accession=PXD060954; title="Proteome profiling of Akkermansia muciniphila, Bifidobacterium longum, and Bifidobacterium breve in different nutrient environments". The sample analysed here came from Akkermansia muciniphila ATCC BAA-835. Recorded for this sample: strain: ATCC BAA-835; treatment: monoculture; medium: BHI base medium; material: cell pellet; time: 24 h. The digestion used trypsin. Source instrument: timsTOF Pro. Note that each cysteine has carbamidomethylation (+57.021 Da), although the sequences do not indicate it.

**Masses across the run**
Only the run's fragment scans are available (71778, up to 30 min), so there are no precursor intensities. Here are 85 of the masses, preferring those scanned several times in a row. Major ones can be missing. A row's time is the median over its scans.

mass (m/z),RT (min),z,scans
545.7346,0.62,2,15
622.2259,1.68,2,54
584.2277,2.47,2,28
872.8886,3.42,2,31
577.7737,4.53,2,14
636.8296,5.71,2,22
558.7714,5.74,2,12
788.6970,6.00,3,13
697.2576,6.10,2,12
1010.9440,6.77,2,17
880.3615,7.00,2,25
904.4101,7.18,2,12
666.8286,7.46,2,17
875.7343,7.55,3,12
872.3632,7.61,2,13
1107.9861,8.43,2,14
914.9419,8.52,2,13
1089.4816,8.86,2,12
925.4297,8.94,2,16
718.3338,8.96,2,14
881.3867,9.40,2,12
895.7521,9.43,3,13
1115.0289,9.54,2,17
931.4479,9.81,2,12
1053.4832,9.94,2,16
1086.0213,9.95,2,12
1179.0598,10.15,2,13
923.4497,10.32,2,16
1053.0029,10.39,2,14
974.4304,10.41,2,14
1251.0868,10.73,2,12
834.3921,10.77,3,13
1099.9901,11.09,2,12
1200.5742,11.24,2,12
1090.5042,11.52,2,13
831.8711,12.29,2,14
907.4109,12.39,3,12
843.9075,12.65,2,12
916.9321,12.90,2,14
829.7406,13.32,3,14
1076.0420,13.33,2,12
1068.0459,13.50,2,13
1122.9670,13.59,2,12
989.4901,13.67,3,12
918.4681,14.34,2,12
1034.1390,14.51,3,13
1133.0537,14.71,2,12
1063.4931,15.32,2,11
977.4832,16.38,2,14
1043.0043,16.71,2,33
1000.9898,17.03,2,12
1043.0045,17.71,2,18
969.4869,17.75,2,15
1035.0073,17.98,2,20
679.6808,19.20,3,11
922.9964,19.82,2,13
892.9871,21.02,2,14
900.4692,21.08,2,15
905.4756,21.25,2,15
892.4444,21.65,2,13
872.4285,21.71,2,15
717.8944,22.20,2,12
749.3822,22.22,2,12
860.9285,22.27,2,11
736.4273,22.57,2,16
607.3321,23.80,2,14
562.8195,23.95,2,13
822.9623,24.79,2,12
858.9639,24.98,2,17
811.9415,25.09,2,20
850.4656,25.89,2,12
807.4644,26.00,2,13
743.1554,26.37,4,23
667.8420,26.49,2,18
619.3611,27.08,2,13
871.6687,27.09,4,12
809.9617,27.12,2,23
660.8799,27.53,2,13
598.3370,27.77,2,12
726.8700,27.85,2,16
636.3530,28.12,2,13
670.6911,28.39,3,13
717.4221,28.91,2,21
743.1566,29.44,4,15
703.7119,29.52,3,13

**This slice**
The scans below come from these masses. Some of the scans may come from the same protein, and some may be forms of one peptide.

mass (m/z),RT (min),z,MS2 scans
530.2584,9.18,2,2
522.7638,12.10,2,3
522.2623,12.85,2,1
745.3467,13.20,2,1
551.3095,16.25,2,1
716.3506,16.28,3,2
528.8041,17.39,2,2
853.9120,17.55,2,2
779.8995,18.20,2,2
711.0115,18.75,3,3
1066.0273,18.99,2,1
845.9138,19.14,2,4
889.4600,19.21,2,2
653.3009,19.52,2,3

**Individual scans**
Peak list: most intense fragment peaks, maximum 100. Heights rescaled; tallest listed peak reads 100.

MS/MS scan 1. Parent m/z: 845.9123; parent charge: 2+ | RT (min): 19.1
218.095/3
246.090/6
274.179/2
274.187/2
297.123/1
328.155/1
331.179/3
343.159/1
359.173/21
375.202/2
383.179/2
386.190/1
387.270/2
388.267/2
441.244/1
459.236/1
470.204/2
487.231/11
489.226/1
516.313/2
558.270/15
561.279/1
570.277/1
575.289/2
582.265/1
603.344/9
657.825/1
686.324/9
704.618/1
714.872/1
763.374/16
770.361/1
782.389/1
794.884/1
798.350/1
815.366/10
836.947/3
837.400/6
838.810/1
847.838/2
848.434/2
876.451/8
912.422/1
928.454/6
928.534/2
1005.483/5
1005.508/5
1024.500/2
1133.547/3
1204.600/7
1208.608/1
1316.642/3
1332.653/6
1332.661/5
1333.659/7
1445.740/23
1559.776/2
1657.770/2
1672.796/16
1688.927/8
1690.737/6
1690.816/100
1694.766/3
Ions assigned: y2 (274.187) | y3 (387.270) | y4 (516.313) | y5 (603.344) | y6 (763.374) | y7 (876.451) | y8 (1005.508) | y9 (1133.547) | y10 (1204.600) | y11 (1332.661) | y12 (1445.740) | b2 (246.090) | b3 (359.173) | b4 (487.231) | b5 (558.270) | b6 (686.324) | b7 (815.366) | b8 (928.454) | y11-18^2+ (657.825) | b4-17 (470.204) | b7-17 (798.350) | a2 (218.095) | a3 (331.179) | a4 (459.236) | p-17^2+ (837.400) | p (1690.816) | internal LQAQ (441.244) | y11 isotope (1333.659)
Possible identities:
1) NMLQAQELCSELVR [0.99]
From: 3-dehydroquinate synthase (aroB, B2URF8)

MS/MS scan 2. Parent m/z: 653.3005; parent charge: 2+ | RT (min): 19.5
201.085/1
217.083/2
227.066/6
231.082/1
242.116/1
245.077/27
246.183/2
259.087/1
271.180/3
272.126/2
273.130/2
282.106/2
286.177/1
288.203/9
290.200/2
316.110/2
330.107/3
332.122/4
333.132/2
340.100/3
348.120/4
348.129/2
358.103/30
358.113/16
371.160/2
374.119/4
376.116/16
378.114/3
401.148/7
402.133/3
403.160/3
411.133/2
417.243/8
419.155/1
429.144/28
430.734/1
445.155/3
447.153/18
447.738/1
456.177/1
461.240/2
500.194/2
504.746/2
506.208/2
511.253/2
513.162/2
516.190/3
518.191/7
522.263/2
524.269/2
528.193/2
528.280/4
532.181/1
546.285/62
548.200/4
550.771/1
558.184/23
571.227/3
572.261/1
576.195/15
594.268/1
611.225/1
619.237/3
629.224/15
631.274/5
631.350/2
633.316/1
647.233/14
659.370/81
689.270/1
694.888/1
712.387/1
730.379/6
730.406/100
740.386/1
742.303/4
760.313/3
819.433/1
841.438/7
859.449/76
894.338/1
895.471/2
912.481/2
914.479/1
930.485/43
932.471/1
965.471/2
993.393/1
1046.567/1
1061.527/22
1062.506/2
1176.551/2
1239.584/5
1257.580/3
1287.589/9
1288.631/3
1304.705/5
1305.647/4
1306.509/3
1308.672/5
Ions assigned: y2 (288.203) | y3 (417.243) | y4 (546.285) | y5 (659.370) | y6 (730.406) | y7 (859.449) | y8 (930.485) | y9 (1061.527) | y10 (1176.551) | b2 (245.077) | b3 (376.116) | b4 (447.153) | b5 (576.195) | b6 (647.233) | b7 (760.313) | y4-18 (528.280) | y7-18 (841.438) | y8-18 (912.481) | y9-18^2+ (522.263) | b2-18 (227.066) | b3-18 (358.103) | b4-18 (429.144) | b5-18 (558.184) | b6-18 (629.224) | b7-18 (742.303) | a2 (217.083) | a3 (348.120) | a4 (419.155) | a5 (548.200) | a6 (619.237) | internal AE (201.085) | internal MAEA (403.160)
Possible identities:
1) EDMAEAIEELR [0.99]
From: 3-dehydroquinate synthase (aroB, B2URF8)

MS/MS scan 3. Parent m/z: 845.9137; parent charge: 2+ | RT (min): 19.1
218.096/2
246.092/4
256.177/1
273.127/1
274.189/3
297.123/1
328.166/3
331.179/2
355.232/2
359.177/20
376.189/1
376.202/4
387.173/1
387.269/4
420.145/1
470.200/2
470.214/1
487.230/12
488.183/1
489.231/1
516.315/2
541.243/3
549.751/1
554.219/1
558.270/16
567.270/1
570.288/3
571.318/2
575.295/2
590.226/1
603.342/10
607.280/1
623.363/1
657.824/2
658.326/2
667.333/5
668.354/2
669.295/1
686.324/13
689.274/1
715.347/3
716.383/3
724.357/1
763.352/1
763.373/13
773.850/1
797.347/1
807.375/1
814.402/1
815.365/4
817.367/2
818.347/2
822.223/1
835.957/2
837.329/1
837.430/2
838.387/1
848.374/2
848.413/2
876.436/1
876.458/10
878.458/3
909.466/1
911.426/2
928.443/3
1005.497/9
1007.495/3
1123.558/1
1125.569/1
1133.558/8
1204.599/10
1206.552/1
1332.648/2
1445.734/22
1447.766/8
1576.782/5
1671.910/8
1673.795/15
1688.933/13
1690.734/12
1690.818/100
Same precursor as scan 1 and at about the same time. Shared peaks include that scan's y5, y6, y7, y8, y9, y10, y11 and y12.
Ions assigned: y2 (274.189) | y3 (387.269) | y4 (516.315) | y5 (603.342) | y6 (763.373) | y7 (876.458) | y8 (1005.497) | y9 (1133.558) | y10 (1204.599) | y11 (1332.648) | y12 (1445.734) | y13 (1576.782) | b2 (246.092) | b3 (359.177) | b4 (487.230) | b5 (558.270) | b6 (686.324) | b7 (815.365) | b8 (928.443) | y2-18 (256.177) | y11-18^2+ (657.824) | y11-17^2+ (658.326) | b4-17 (470.200) | b5-17 (541.243) | b6-17 (669.295) | b7-18 (797.347) | b8-17 (911.426) | a2 (218.096) | a3 (331.179) | p (1690.818)
Possible identities:
1) NMLQAQELCSELVR [0.99]
From: 3-dehydroquinate synthase (aroB, B2URF8)

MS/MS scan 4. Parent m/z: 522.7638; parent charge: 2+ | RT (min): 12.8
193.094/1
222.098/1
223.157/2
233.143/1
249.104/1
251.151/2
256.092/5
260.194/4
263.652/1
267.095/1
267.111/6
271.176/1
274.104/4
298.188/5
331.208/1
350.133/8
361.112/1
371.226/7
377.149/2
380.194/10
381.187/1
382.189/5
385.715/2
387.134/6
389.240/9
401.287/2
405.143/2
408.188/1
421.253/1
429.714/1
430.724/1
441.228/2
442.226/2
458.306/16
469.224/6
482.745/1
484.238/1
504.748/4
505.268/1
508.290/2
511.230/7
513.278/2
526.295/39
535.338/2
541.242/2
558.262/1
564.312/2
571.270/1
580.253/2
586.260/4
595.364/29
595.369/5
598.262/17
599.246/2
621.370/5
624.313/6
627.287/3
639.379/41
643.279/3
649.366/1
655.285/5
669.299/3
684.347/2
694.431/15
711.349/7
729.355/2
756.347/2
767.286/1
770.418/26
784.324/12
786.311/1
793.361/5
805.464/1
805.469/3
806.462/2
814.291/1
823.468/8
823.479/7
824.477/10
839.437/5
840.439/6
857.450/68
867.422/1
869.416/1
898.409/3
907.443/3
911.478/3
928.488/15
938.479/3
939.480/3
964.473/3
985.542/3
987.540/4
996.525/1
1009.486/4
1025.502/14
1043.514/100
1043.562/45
Ions assigned: y2 (260.194) | y3 (389.240) | y4 (526.295) | y4^2+ (263.652) | y5 (639.379) | y6 (770.418) | y6^2+ (385.715) | y7 (857.450) | y8 (928.488) | b3 (274.104) | b4 (405.143) | b6 (655.285) | b7 (784.324) | y3-18 (371.226) | y4-18 (508.290) | y5-18 (621.370) | y7-18 (839.437) | y7-17 (840.439) | y8-17 (911.478) | b3-18 (256.092) | b4-18 (387.134) | a4 (377.149) | a6 (627.287) | p (1043.514) | internal LHE (380.194) | internal MLH (382.189) | internal SMLH (469.224) | internal MLHE (511.230)
Possible identities:
1) DASMLHELK as its M+1 isotope [0.99]
From: 3-dehydroquinate synthase (aroB, B2URF8)

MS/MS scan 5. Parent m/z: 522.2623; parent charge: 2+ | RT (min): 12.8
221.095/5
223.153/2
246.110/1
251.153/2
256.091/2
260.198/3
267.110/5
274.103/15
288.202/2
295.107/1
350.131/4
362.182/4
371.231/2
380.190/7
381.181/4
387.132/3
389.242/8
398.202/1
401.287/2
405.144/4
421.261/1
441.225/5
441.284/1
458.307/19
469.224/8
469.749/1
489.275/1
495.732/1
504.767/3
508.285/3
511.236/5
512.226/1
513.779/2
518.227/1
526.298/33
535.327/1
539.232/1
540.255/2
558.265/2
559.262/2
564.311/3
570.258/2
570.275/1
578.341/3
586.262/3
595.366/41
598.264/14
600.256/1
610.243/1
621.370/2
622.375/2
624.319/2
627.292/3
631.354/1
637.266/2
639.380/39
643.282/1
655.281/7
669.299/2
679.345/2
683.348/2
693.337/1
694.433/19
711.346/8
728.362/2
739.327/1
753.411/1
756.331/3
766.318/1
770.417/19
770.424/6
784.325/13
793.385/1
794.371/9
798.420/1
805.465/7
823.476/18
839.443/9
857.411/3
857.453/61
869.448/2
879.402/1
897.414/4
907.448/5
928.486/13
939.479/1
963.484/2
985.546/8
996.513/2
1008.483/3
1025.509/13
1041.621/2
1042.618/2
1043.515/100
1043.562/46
Ions assigned: y2 (260.198) | y3 (389.242) | y4 (526.298) | y5 (639.380) | y6 (770.424) | y7 (857.453) | y8 (928.486) | b3 (274.103) | b4 (405.144) | b5 (518.227) | b6 (655.281) | b7 (784.325) | b8 (897.414) | y3-18 (371.231) | y4-18 (508.285) | y5-18 (621.370) | y7-18 (839.443) | b3-18 (256.091) | b4-18 (387.132) | b6-18 (637.266) | b7-18 (766.318) | b8-18 (879.402) | a3 (246.110) | a6 (627.292) | a7 (756.331) | p (1043.515) | internal LHE-18 (362.182) | internal LHE (380.190) | internal SMLH (469.224) | internal MLHE (511.236)
Possible identities:
1) DASMLHELK [0.99]
From: 3-dehydroquinate synthase (aroB, B2URF8)
Likely co-fragmented peptide: GYEVHGILR, 2+, precursor 522.29. Ions: y2 (288.202) | b3 (350.131) | y3 (401.287) | y4 (458.307) | b5 (586.262) | y5 (595.366) | b6 (643.282) | y6 (694.433) | y7 (823.476) | b8 (869.448)

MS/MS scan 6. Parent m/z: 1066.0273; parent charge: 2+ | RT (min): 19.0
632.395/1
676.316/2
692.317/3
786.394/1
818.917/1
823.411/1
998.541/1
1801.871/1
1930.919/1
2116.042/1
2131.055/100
Ions assigned: y7 (676.316) | y18 (1801.871) | y19 (1930.919) | b7 (692.317) | p (2131.055)
Possible identities:
1) SLESAGFMPSLHVVNAGEASK [0.60]
From: 3-dehydroquinate synthase (aroB, B2URF8), if the peptide is right

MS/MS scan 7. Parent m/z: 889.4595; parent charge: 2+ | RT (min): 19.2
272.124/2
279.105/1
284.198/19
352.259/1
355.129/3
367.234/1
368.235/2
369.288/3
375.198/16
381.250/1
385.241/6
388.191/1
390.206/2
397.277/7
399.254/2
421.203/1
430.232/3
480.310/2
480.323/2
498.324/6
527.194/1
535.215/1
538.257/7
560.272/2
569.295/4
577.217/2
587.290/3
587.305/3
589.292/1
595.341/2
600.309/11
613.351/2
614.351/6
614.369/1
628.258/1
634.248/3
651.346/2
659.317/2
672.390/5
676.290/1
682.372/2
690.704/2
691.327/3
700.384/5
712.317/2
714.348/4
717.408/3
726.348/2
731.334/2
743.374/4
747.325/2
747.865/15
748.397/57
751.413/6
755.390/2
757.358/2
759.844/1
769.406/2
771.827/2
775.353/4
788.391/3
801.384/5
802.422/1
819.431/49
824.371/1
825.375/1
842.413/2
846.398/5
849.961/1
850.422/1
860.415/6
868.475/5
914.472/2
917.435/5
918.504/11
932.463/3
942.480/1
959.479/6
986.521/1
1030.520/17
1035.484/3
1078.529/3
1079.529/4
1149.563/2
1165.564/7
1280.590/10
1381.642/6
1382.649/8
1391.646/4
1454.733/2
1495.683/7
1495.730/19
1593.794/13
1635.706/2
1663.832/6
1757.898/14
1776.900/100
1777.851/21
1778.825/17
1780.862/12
Ions assigned: y3 (375.198) | y4 (538.257) | y5 (651.346) | y6 (748.397) | y7 (819.431) | y8 (918.504) | y9 (1078.529) | y10 (1165.564) | y11 (1280.590) | y12 (1381.642) | y12^2+ (691.327) | y13^2+ (747.865) | y14 (1593.794) | b3 (284.198) | b4 (397.277) | b5 (498.324) | b6 (613.351) | b7 (700.384) | b8 (860.415) | b9 (959.479) | b10 (1030.520) | y14-18^2+ (788.391) | b5-18 (480.323) | b6-18 (595.341) | b7-18 (682.372) | b8-18 (842.413) | a7 (672.390) | internal VAPL (381.250) | internal AVIT (385.241) | y12 isotope (1382.649)
Possible identities:
1) IAVITDSCVAPLYAER [0.99]
From: 3-dehydroquinate synthase (aroB, B2URF8)
Likely co-fragmented peptide: LMAAENLFSSNPADAAR, 2+, precursor 889.43. Ions: y6 (600.309) | y7 (714.348) | b7 (743.374) | y8 (801.384) | y10 (1035.484) | y13 (1391.646)

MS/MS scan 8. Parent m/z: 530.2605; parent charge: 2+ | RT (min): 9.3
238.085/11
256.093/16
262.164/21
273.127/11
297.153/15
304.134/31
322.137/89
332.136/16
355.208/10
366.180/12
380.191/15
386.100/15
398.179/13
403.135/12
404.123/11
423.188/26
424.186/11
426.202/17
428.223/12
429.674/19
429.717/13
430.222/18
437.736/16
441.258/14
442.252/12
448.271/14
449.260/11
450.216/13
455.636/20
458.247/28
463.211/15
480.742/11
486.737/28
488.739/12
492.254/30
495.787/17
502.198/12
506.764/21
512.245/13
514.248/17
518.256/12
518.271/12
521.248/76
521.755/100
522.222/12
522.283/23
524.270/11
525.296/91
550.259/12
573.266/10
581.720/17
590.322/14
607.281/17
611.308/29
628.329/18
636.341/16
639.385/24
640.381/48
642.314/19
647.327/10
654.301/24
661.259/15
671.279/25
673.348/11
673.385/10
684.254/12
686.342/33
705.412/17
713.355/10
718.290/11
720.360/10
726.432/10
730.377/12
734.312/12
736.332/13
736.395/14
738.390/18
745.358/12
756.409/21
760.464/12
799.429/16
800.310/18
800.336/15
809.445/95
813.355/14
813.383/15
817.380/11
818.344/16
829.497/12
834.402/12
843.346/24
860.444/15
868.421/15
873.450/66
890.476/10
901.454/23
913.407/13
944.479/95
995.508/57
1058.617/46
Against scan 5, the neutral mass is about 16.00 Da heavier. The peaks in common include that scan's y5. Shifted by that mass: scan 5's b6 to 671.279, b7 to 800.336, b8 to 913.407, y7 to 873.450, y8 to 944.479.
Ions assigned: y5 (639.385) | y7 (873.450) | y8 (944.479) | b6 (671.279) | b7 (800.336) | b8 (913.407) | y7-18^2+ (428.223) | b3-18 (256.093) | b4-18 (403.135) | b6-64 (607.281) | p-18^2+ (521.248) | p-17^2+ (521.755) | internal LHE (380.191)
Possible identities:
1) DASM(+15.99)LHELK [0.98]
From: 3-dehydroquinate synthase (aroB, B2URF8)

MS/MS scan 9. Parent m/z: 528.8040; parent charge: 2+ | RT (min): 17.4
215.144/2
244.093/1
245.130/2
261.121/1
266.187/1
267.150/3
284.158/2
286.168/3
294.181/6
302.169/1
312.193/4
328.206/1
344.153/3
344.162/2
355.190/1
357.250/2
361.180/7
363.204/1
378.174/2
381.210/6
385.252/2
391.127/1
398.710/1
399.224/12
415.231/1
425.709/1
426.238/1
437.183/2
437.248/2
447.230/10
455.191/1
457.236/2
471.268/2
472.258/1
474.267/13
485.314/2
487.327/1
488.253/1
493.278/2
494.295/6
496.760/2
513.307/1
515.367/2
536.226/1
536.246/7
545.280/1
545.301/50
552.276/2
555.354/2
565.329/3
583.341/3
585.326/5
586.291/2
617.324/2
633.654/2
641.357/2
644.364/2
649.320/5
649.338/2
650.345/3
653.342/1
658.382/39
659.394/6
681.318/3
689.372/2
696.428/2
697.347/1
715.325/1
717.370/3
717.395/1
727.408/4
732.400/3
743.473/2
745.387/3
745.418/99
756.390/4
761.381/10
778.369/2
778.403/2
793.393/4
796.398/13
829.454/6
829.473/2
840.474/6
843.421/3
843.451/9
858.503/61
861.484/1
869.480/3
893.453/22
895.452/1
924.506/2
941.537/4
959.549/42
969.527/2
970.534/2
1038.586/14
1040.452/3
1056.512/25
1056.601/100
Ions assigned: y3 (361.180) | y4 (474.267) | y5 (545.301) | y6 (658.382) | y7 (745.418) | y8 (858.503) | y9 (959.549) | b3 (312.193) | b4 (399.224) | b6 (583.341) | b7 (696.428) | y3-17 (344.153) | y4-17 (457.236) | y6-17 (641.357) | y7-18 (727.408) | y9-18 (941.537) | y9-18^2+ (471.268) | b3-18 (294.181) | b4-18 (381.210) | b5-18 (494.295) | b6-18 (565.329) | p (1056.601) | internal TIS-18 (284.158) | internal TIS (302.169)
Possible identities:
1) PTISLALGER [0.99]
From: 3-dehydroquinate synthase (aroB, B2URF8)

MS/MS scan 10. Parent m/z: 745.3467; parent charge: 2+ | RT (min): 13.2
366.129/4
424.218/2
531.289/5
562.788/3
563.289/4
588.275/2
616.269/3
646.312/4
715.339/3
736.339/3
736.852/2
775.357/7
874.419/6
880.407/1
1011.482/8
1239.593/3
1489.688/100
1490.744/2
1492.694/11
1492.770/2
Ions assigned: y5 (531.289) | y6 (646.312) | y7 (775.357) | y8 (874.419) | y9 (1011.482) | y10^2+ (562.788) | y11 (1239.593) | b3 (366.129) | b5 (616.269) | b6 (715.339) | a5 (588.275) | p-18^2+ (736.339) | p (1489.688)
Possible identities:
1) SYDIHVEN(+0.98)GALDR [0.99]
From: 3-dehydroquinate synthase (aroB, B2URF8)

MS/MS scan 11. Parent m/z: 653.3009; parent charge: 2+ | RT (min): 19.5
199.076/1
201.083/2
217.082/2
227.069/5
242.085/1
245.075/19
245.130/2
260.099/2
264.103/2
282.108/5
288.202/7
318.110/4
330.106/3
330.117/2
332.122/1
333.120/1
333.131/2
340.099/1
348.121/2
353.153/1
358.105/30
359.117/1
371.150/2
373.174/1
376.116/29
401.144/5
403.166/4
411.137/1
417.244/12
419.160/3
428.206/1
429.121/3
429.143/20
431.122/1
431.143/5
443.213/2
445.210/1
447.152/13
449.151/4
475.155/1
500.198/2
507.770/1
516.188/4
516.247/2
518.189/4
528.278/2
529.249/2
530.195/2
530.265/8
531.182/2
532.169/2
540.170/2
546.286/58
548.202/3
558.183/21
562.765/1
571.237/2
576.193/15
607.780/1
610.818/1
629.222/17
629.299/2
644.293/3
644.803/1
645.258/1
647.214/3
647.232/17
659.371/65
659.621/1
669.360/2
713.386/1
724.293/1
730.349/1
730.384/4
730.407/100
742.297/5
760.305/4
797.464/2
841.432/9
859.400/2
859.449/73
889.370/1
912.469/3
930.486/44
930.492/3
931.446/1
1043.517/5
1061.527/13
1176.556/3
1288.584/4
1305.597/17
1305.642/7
The same precursor as scan 2 and at about the same time. Recurring here: that scan's y3, y4, y5, y6, y7, y8, y9 and y10.
Ions assigned: y2 (288.202) | y3 (417.244) | y4 (546.286) | y5 (659.371) | y6 (730.407) | y7 (859.449) | y8 (930.492) | y9 (1061.527) | y10 (1176.556) | b2 (245.075) | b3 (376.116) | b4 (447.152) | b5 (576.193) | b6 (647.232) | y4-18 (528.278) | y6-17 (713.386) | y7-18 (841.432) | y8-18 (912.469) | y9-18 (1043.517) | b3-18 (358.105) | b4-18 (429.143) | b5-18 (558.183) | b6-18 (629.222) | a2 (217.082) | a3 (348.121) | a4 (419.160) | a5 (548.202) | p-18^2+ (644.293) | p (1305.597) | internal DMA (318.110) | internal MAEA (403.166) | internal EAIE (443.213)
Possible identities:
1) EDMAEAIEELR [0.99]
From: 3-dehydroquinate synthase (aroB, B2URF8)

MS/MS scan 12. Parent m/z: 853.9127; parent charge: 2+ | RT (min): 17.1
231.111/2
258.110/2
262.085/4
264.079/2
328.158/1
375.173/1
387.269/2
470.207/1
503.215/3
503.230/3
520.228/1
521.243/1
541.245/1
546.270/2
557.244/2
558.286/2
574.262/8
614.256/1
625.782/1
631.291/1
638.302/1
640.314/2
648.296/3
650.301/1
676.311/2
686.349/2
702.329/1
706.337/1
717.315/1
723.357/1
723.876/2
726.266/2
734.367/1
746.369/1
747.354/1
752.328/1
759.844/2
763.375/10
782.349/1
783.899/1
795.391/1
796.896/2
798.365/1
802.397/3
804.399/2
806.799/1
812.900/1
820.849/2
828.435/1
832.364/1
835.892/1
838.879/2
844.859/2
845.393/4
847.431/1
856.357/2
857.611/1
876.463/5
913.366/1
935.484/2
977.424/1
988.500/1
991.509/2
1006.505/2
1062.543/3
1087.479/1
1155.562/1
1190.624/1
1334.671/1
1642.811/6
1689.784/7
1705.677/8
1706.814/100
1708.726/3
Relative to scan 3, this peptide measures about 16.00 Da heavier. Recurring here: scan 3's y3, y6 and y7. Moved by the same mass: that scan's b2 to 262.085, b3 to 375.173, b4 to 503.230, b5 to 574.262, b6 to 702.329.
Ions assigned: y3 (387.269) | y6 (763.375) | y7 (876.463) | y13^2+ (796.896) | b2 (262.085) | b3 (375.173) | b4 (503.230) | b5 (574.262) | b6 (702.329) | y9-18^2+ (558.286) | b5-17 (557.244) | a5 (546.270) | p-17^2+ (845.393) | p (1706.814)
Possible identities:
1) NM(+15.99)LQAQELCSELVR [0.99]
From: 3-dehydroquinate synthase (aroB, B2URF8)

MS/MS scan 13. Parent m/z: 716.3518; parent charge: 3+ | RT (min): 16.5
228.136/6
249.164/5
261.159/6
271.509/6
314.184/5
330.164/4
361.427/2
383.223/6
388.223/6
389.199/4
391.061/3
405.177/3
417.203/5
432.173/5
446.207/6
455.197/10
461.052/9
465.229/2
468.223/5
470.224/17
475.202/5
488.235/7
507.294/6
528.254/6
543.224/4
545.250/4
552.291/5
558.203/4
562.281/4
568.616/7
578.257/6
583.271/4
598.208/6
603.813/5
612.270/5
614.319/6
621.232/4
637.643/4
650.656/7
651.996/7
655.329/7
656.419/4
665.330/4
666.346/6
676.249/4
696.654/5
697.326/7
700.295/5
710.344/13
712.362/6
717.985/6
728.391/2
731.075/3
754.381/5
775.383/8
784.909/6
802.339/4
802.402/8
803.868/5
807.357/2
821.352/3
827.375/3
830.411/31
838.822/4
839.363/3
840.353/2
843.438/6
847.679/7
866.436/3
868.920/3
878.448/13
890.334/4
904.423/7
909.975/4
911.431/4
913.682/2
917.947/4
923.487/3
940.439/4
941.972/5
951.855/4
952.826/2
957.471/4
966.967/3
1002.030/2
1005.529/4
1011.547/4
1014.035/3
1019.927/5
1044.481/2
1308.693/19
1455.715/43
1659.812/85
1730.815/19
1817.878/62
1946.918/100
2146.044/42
Ions assigned: y6 (562.281) | y8 (775.383) | y13 (1308.693) | y14 (1455.715) | y16 (1659.812) | y16^2+ (830.411) | y18 (1817.878) | y19 (1946.918) | b3 (330.164) | b4 (417.203) | b5 (488.235) | b6 (545.250) | b8 (839.363) | b19^2+ (957.471) | b5-18 (470.224) | b8-18 (821.352) | a4 (389.199) | p-18^3+ (710.344)
Possible identities:
1) SLESAGFM(+15.99)PSLHVVNAGEASK [0.99]
From: 3-dehydroquinate synthase (aroB, B2URF8)

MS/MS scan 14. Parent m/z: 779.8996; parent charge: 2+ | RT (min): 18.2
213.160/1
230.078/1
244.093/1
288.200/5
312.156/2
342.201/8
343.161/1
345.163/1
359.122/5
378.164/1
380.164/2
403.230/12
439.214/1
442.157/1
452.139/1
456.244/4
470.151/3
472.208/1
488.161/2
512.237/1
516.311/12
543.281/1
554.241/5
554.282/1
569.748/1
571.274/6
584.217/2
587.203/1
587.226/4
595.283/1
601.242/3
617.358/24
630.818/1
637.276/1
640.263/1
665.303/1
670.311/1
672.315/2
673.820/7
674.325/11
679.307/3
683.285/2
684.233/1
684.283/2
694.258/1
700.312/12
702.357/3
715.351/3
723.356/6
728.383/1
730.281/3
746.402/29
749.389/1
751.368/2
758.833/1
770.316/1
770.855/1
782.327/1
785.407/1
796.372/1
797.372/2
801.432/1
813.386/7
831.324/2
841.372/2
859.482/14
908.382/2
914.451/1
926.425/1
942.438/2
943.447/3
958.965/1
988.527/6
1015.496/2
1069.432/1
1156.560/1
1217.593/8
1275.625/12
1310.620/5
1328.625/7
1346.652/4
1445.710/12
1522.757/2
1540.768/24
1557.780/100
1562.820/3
Ions assigned: y2 (288.200) | y3 (403.230) | y4 (516.311) | y5 (617.358) | y6 (746.402) | y7 (859.482) | y8 (988.527) | y10 (1217.593) | y11 (1346.652) | y11^2+ (673.820) | y12 (1445.710) | y12^2+ (723.356) | b2 (213.160) | b3 (342.201) | b4 (456.244) | b5 (571.274) | b6 (700.312) | b7 (813.386) | b8 (942.438) | b10 (1156.560) | y6-18 (728.383) | y9-18^2+ (543.281) | y11-18 (1328.625) | y11-17^2+ (665.303) | b4-17 (439.214) | b5-17 (554.241) | b6-17 (683.285) | b7-17 (796.372) | a6 (672.315) | internal ND (230.078) | internal EN (244.093) | internal VEN (343.161) | internal ENDE (488.161) | y11^2+ isotope (674.325)
Possible identities:
1) IVENDELETLDIR [0.99]
From: 3-dehydroquinate synthase (aroB, B2URF8)

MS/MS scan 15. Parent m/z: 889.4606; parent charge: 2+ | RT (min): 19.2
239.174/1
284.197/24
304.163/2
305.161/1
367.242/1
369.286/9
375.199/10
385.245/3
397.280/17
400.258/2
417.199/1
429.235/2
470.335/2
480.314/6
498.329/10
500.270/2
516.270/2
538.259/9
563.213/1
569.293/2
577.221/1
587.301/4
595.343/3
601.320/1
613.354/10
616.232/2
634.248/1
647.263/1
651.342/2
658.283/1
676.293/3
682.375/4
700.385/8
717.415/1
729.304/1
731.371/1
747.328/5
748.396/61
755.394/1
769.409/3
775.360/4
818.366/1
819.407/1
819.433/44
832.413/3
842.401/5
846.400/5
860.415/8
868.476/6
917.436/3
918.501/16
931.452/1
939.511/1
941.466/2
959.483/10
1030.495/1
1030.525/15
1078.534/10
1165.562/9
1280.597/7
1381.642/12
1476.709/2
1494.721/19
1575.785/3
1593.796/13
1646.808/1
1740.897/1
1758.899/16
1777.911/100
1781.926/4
The same precursor as scan 7 and at about the same time. The peaks in common include that scan's y6, y7, y8, y9, y10, y11, y12 and y14.
Ions assigned: y2 (304.163) | y3 (375.199) | y4 (538.259) | y5 (651.342) | y6 (748.396) | y7 (819.433) | y8 (918.501) | y9 (1078.534) | y10 (1165.562) | y11 (1280.597) | y12 (1381.642) | y13 (1494.721) | y14 (1593.796) | b3 (284.197) | b4 (397.280) | b5 (498.329) | b6 (613.354) | b7 (700.385) | b8 (860.415) | b9 (959.483) | b10 (1030.525) | y6-17 (731.371) | y13-18 (1476.709) | y14-18 (1575.785) | y15-18 (1646.808) | b5-18 (480.314) | b6-18 (595.343) | b7-18 (682.375) | b8-18 (842.401) | b9-18 (941.466) | a4 (369.286) | a5 (470.335) | p (1777.911) | internal AVIT (385.245) | internal ITDS (417.199) | internal VITD (429.235)
Possible identities:
1) IAVITDSCVAPLYAER [0.99]
From: 3-dehydroquinate synthase (aroB, B2URF8)

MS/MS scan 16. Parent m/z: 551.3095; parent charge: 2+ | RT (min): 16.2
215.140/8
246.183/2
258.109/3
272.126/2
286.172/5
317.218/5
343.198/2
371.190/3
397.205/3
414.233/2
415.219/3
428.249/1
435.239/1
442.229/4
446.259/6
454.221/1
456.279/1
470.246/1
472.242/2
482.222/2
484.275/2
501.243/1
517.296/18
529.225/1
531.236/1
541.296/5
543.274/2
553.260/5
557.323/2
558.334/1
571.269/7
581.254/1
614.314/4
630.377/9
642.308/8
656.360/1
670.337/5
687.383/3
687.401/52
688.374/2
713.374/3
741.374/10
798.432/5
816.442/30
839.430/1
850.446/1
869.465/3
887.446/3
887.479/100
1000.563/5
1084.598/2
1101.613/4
Ions assigned: y2 (246.183) | y3 (317.218) | y4 (446.259) | y5 (517.296) | y6 (630.377) | y7 (687.401) | y8 (816.442) | y9 (887.479) | y10 (1000.563) | b2 (215.140) | b3 (286.172) | b4 (415.219) | b5 (472.242) | b7 (656.360) | y4-18 (428.249) | y8-18 (798.432) | y9-18 (869.465) | y9-18^2+ (435.239) | b4-18 (397.205) | p (1101.613) | internal AEG (258.109) | internal LAEG (371.190)
Possible identities:
1) TLAEGLAEAVK [0.99]
From: 3-dehydroquinate synthase (aroB, B2URF8)

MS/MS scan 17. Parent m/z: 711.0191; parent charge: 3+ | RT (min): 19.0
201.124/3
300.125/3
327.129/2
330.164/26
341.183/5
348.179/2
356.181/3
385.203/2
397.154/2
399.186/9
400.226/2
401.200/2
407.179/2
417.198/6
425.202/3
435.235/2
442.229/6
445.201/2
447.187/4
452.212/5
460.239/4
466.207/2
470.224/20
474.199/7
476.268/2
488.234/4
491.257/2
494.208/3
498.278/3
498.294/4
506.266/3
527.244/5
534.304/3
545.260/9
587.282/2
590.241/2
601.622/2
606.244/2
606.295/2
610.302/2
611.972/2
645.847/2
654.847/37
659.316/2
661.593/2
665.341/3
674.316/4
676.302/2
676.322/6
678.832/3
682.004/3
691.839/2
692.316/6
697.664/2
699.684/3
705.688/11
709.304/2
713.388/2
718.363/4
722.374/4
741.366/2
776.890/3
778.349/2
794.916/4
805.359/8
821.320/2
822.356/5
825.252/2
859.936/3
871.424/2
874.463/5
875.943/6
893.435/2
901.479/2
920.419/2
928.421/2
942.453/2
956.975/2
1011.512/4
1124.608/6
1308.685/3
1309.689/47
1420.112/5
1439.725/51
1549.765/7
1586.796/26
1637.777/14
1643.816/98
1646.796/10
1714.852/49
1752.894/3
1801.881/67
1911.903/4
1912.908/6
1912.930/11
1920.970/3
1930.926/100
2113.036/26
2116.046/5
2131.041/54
Relative to scan 13, the neutral mass is about 16.00 Da lighter. The peaks in common include scan 13's b3, b4, b5, b6 and y13. Moved by the same mass: scan 13's y14 to 1439.725, y16 to 1643.816, y18 to 1801.881, y19 to 1930.926.
Ions assigned: y7 (676.322) | y9 (874.463) | y10 (1011.512) | y10^2+ (506.266) | y11 (1124.608) | y13 (1308.685) | y13^2+ (654.847) | y14 (1439.725) | y15 (1586.796) | y16 (1643.816) | y17 (1714.852) | y18 (1801.881) | y19 (1930.926) | y20^3+ (682.004) | b2 (201.124) | b3 (330.164) | b4 (417.198) | b5 (488.234) | b6 (545.260) | b7 (692.316) | b9 (920.419) | b13^2+ (678.832) | y13-18^2+ (645.847) | y19-18 (1912.930) | y19-18^2+ (956.975) | b4-18 (399.186) | b5-18 (470.224) | b6-18 (527.244) | b7-18 (674.316) | b8-18 (805.359) | b15-17^2+ (776.890) | a5 (460.239) | p (2131.041) | internal LESA (401.200) | internal PSLH (435.235) | internal PSLHV (534.304)
Possible identities:
1) SLESAGFMPSLHVVNAGEASK [0.99]
From: 3-dehydroquinate synthase (aroB, B2URF8)

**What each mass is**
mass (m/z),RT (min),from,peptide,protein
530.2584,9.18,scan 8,DASM(+15.99)LHELK,aroB
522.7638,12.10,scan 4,DASMLHELK as its M+1 isotope,aroB
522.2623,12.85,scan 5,DASMLHELK,aroB
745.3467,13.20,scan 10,SYDIHVEN(+0.98)GALDR,aroB
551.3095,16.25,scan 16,TLAEGLAEAVK,aroB
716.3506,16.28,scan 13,SLESAGFM(+15.99)PSLHVVNAGEASK,aroB
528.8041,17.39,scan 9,PTISLALGER,aroB
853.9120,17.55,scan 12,NM(+15.99)LQAQELCSELVR,aroB
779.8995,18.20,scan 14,IVENDELETLDIR,aroB
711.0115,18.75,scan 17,SLESAGFMPSLHVVNAGEASK,aroB
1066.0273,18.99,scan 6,SLESAGFMPSLHVVNAGEASK (uncertain),"aroB, if the peptide is right"
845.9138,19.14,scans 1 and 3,NMLQAQELCSELVR,aroB
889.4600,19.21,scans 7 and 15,IAVITDSCVAPLYAER,aroB
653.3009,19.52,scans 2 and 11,EDMAEAIEELR,aroB

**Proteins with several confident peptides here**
- Scans 1, 2, 3, 4, 5, 7, 8, 9, 10, 11, 12, 13, 14, 15, 16 and 17: 9 peptides of 3-dehydroquinate synthase (aroB, B2URF8). These scans cover residues 2-24, 38-53, 57-91, 178-188, 194-202, 234-246 and 356-366 of its 370 residues. Scan 6 may belong here too.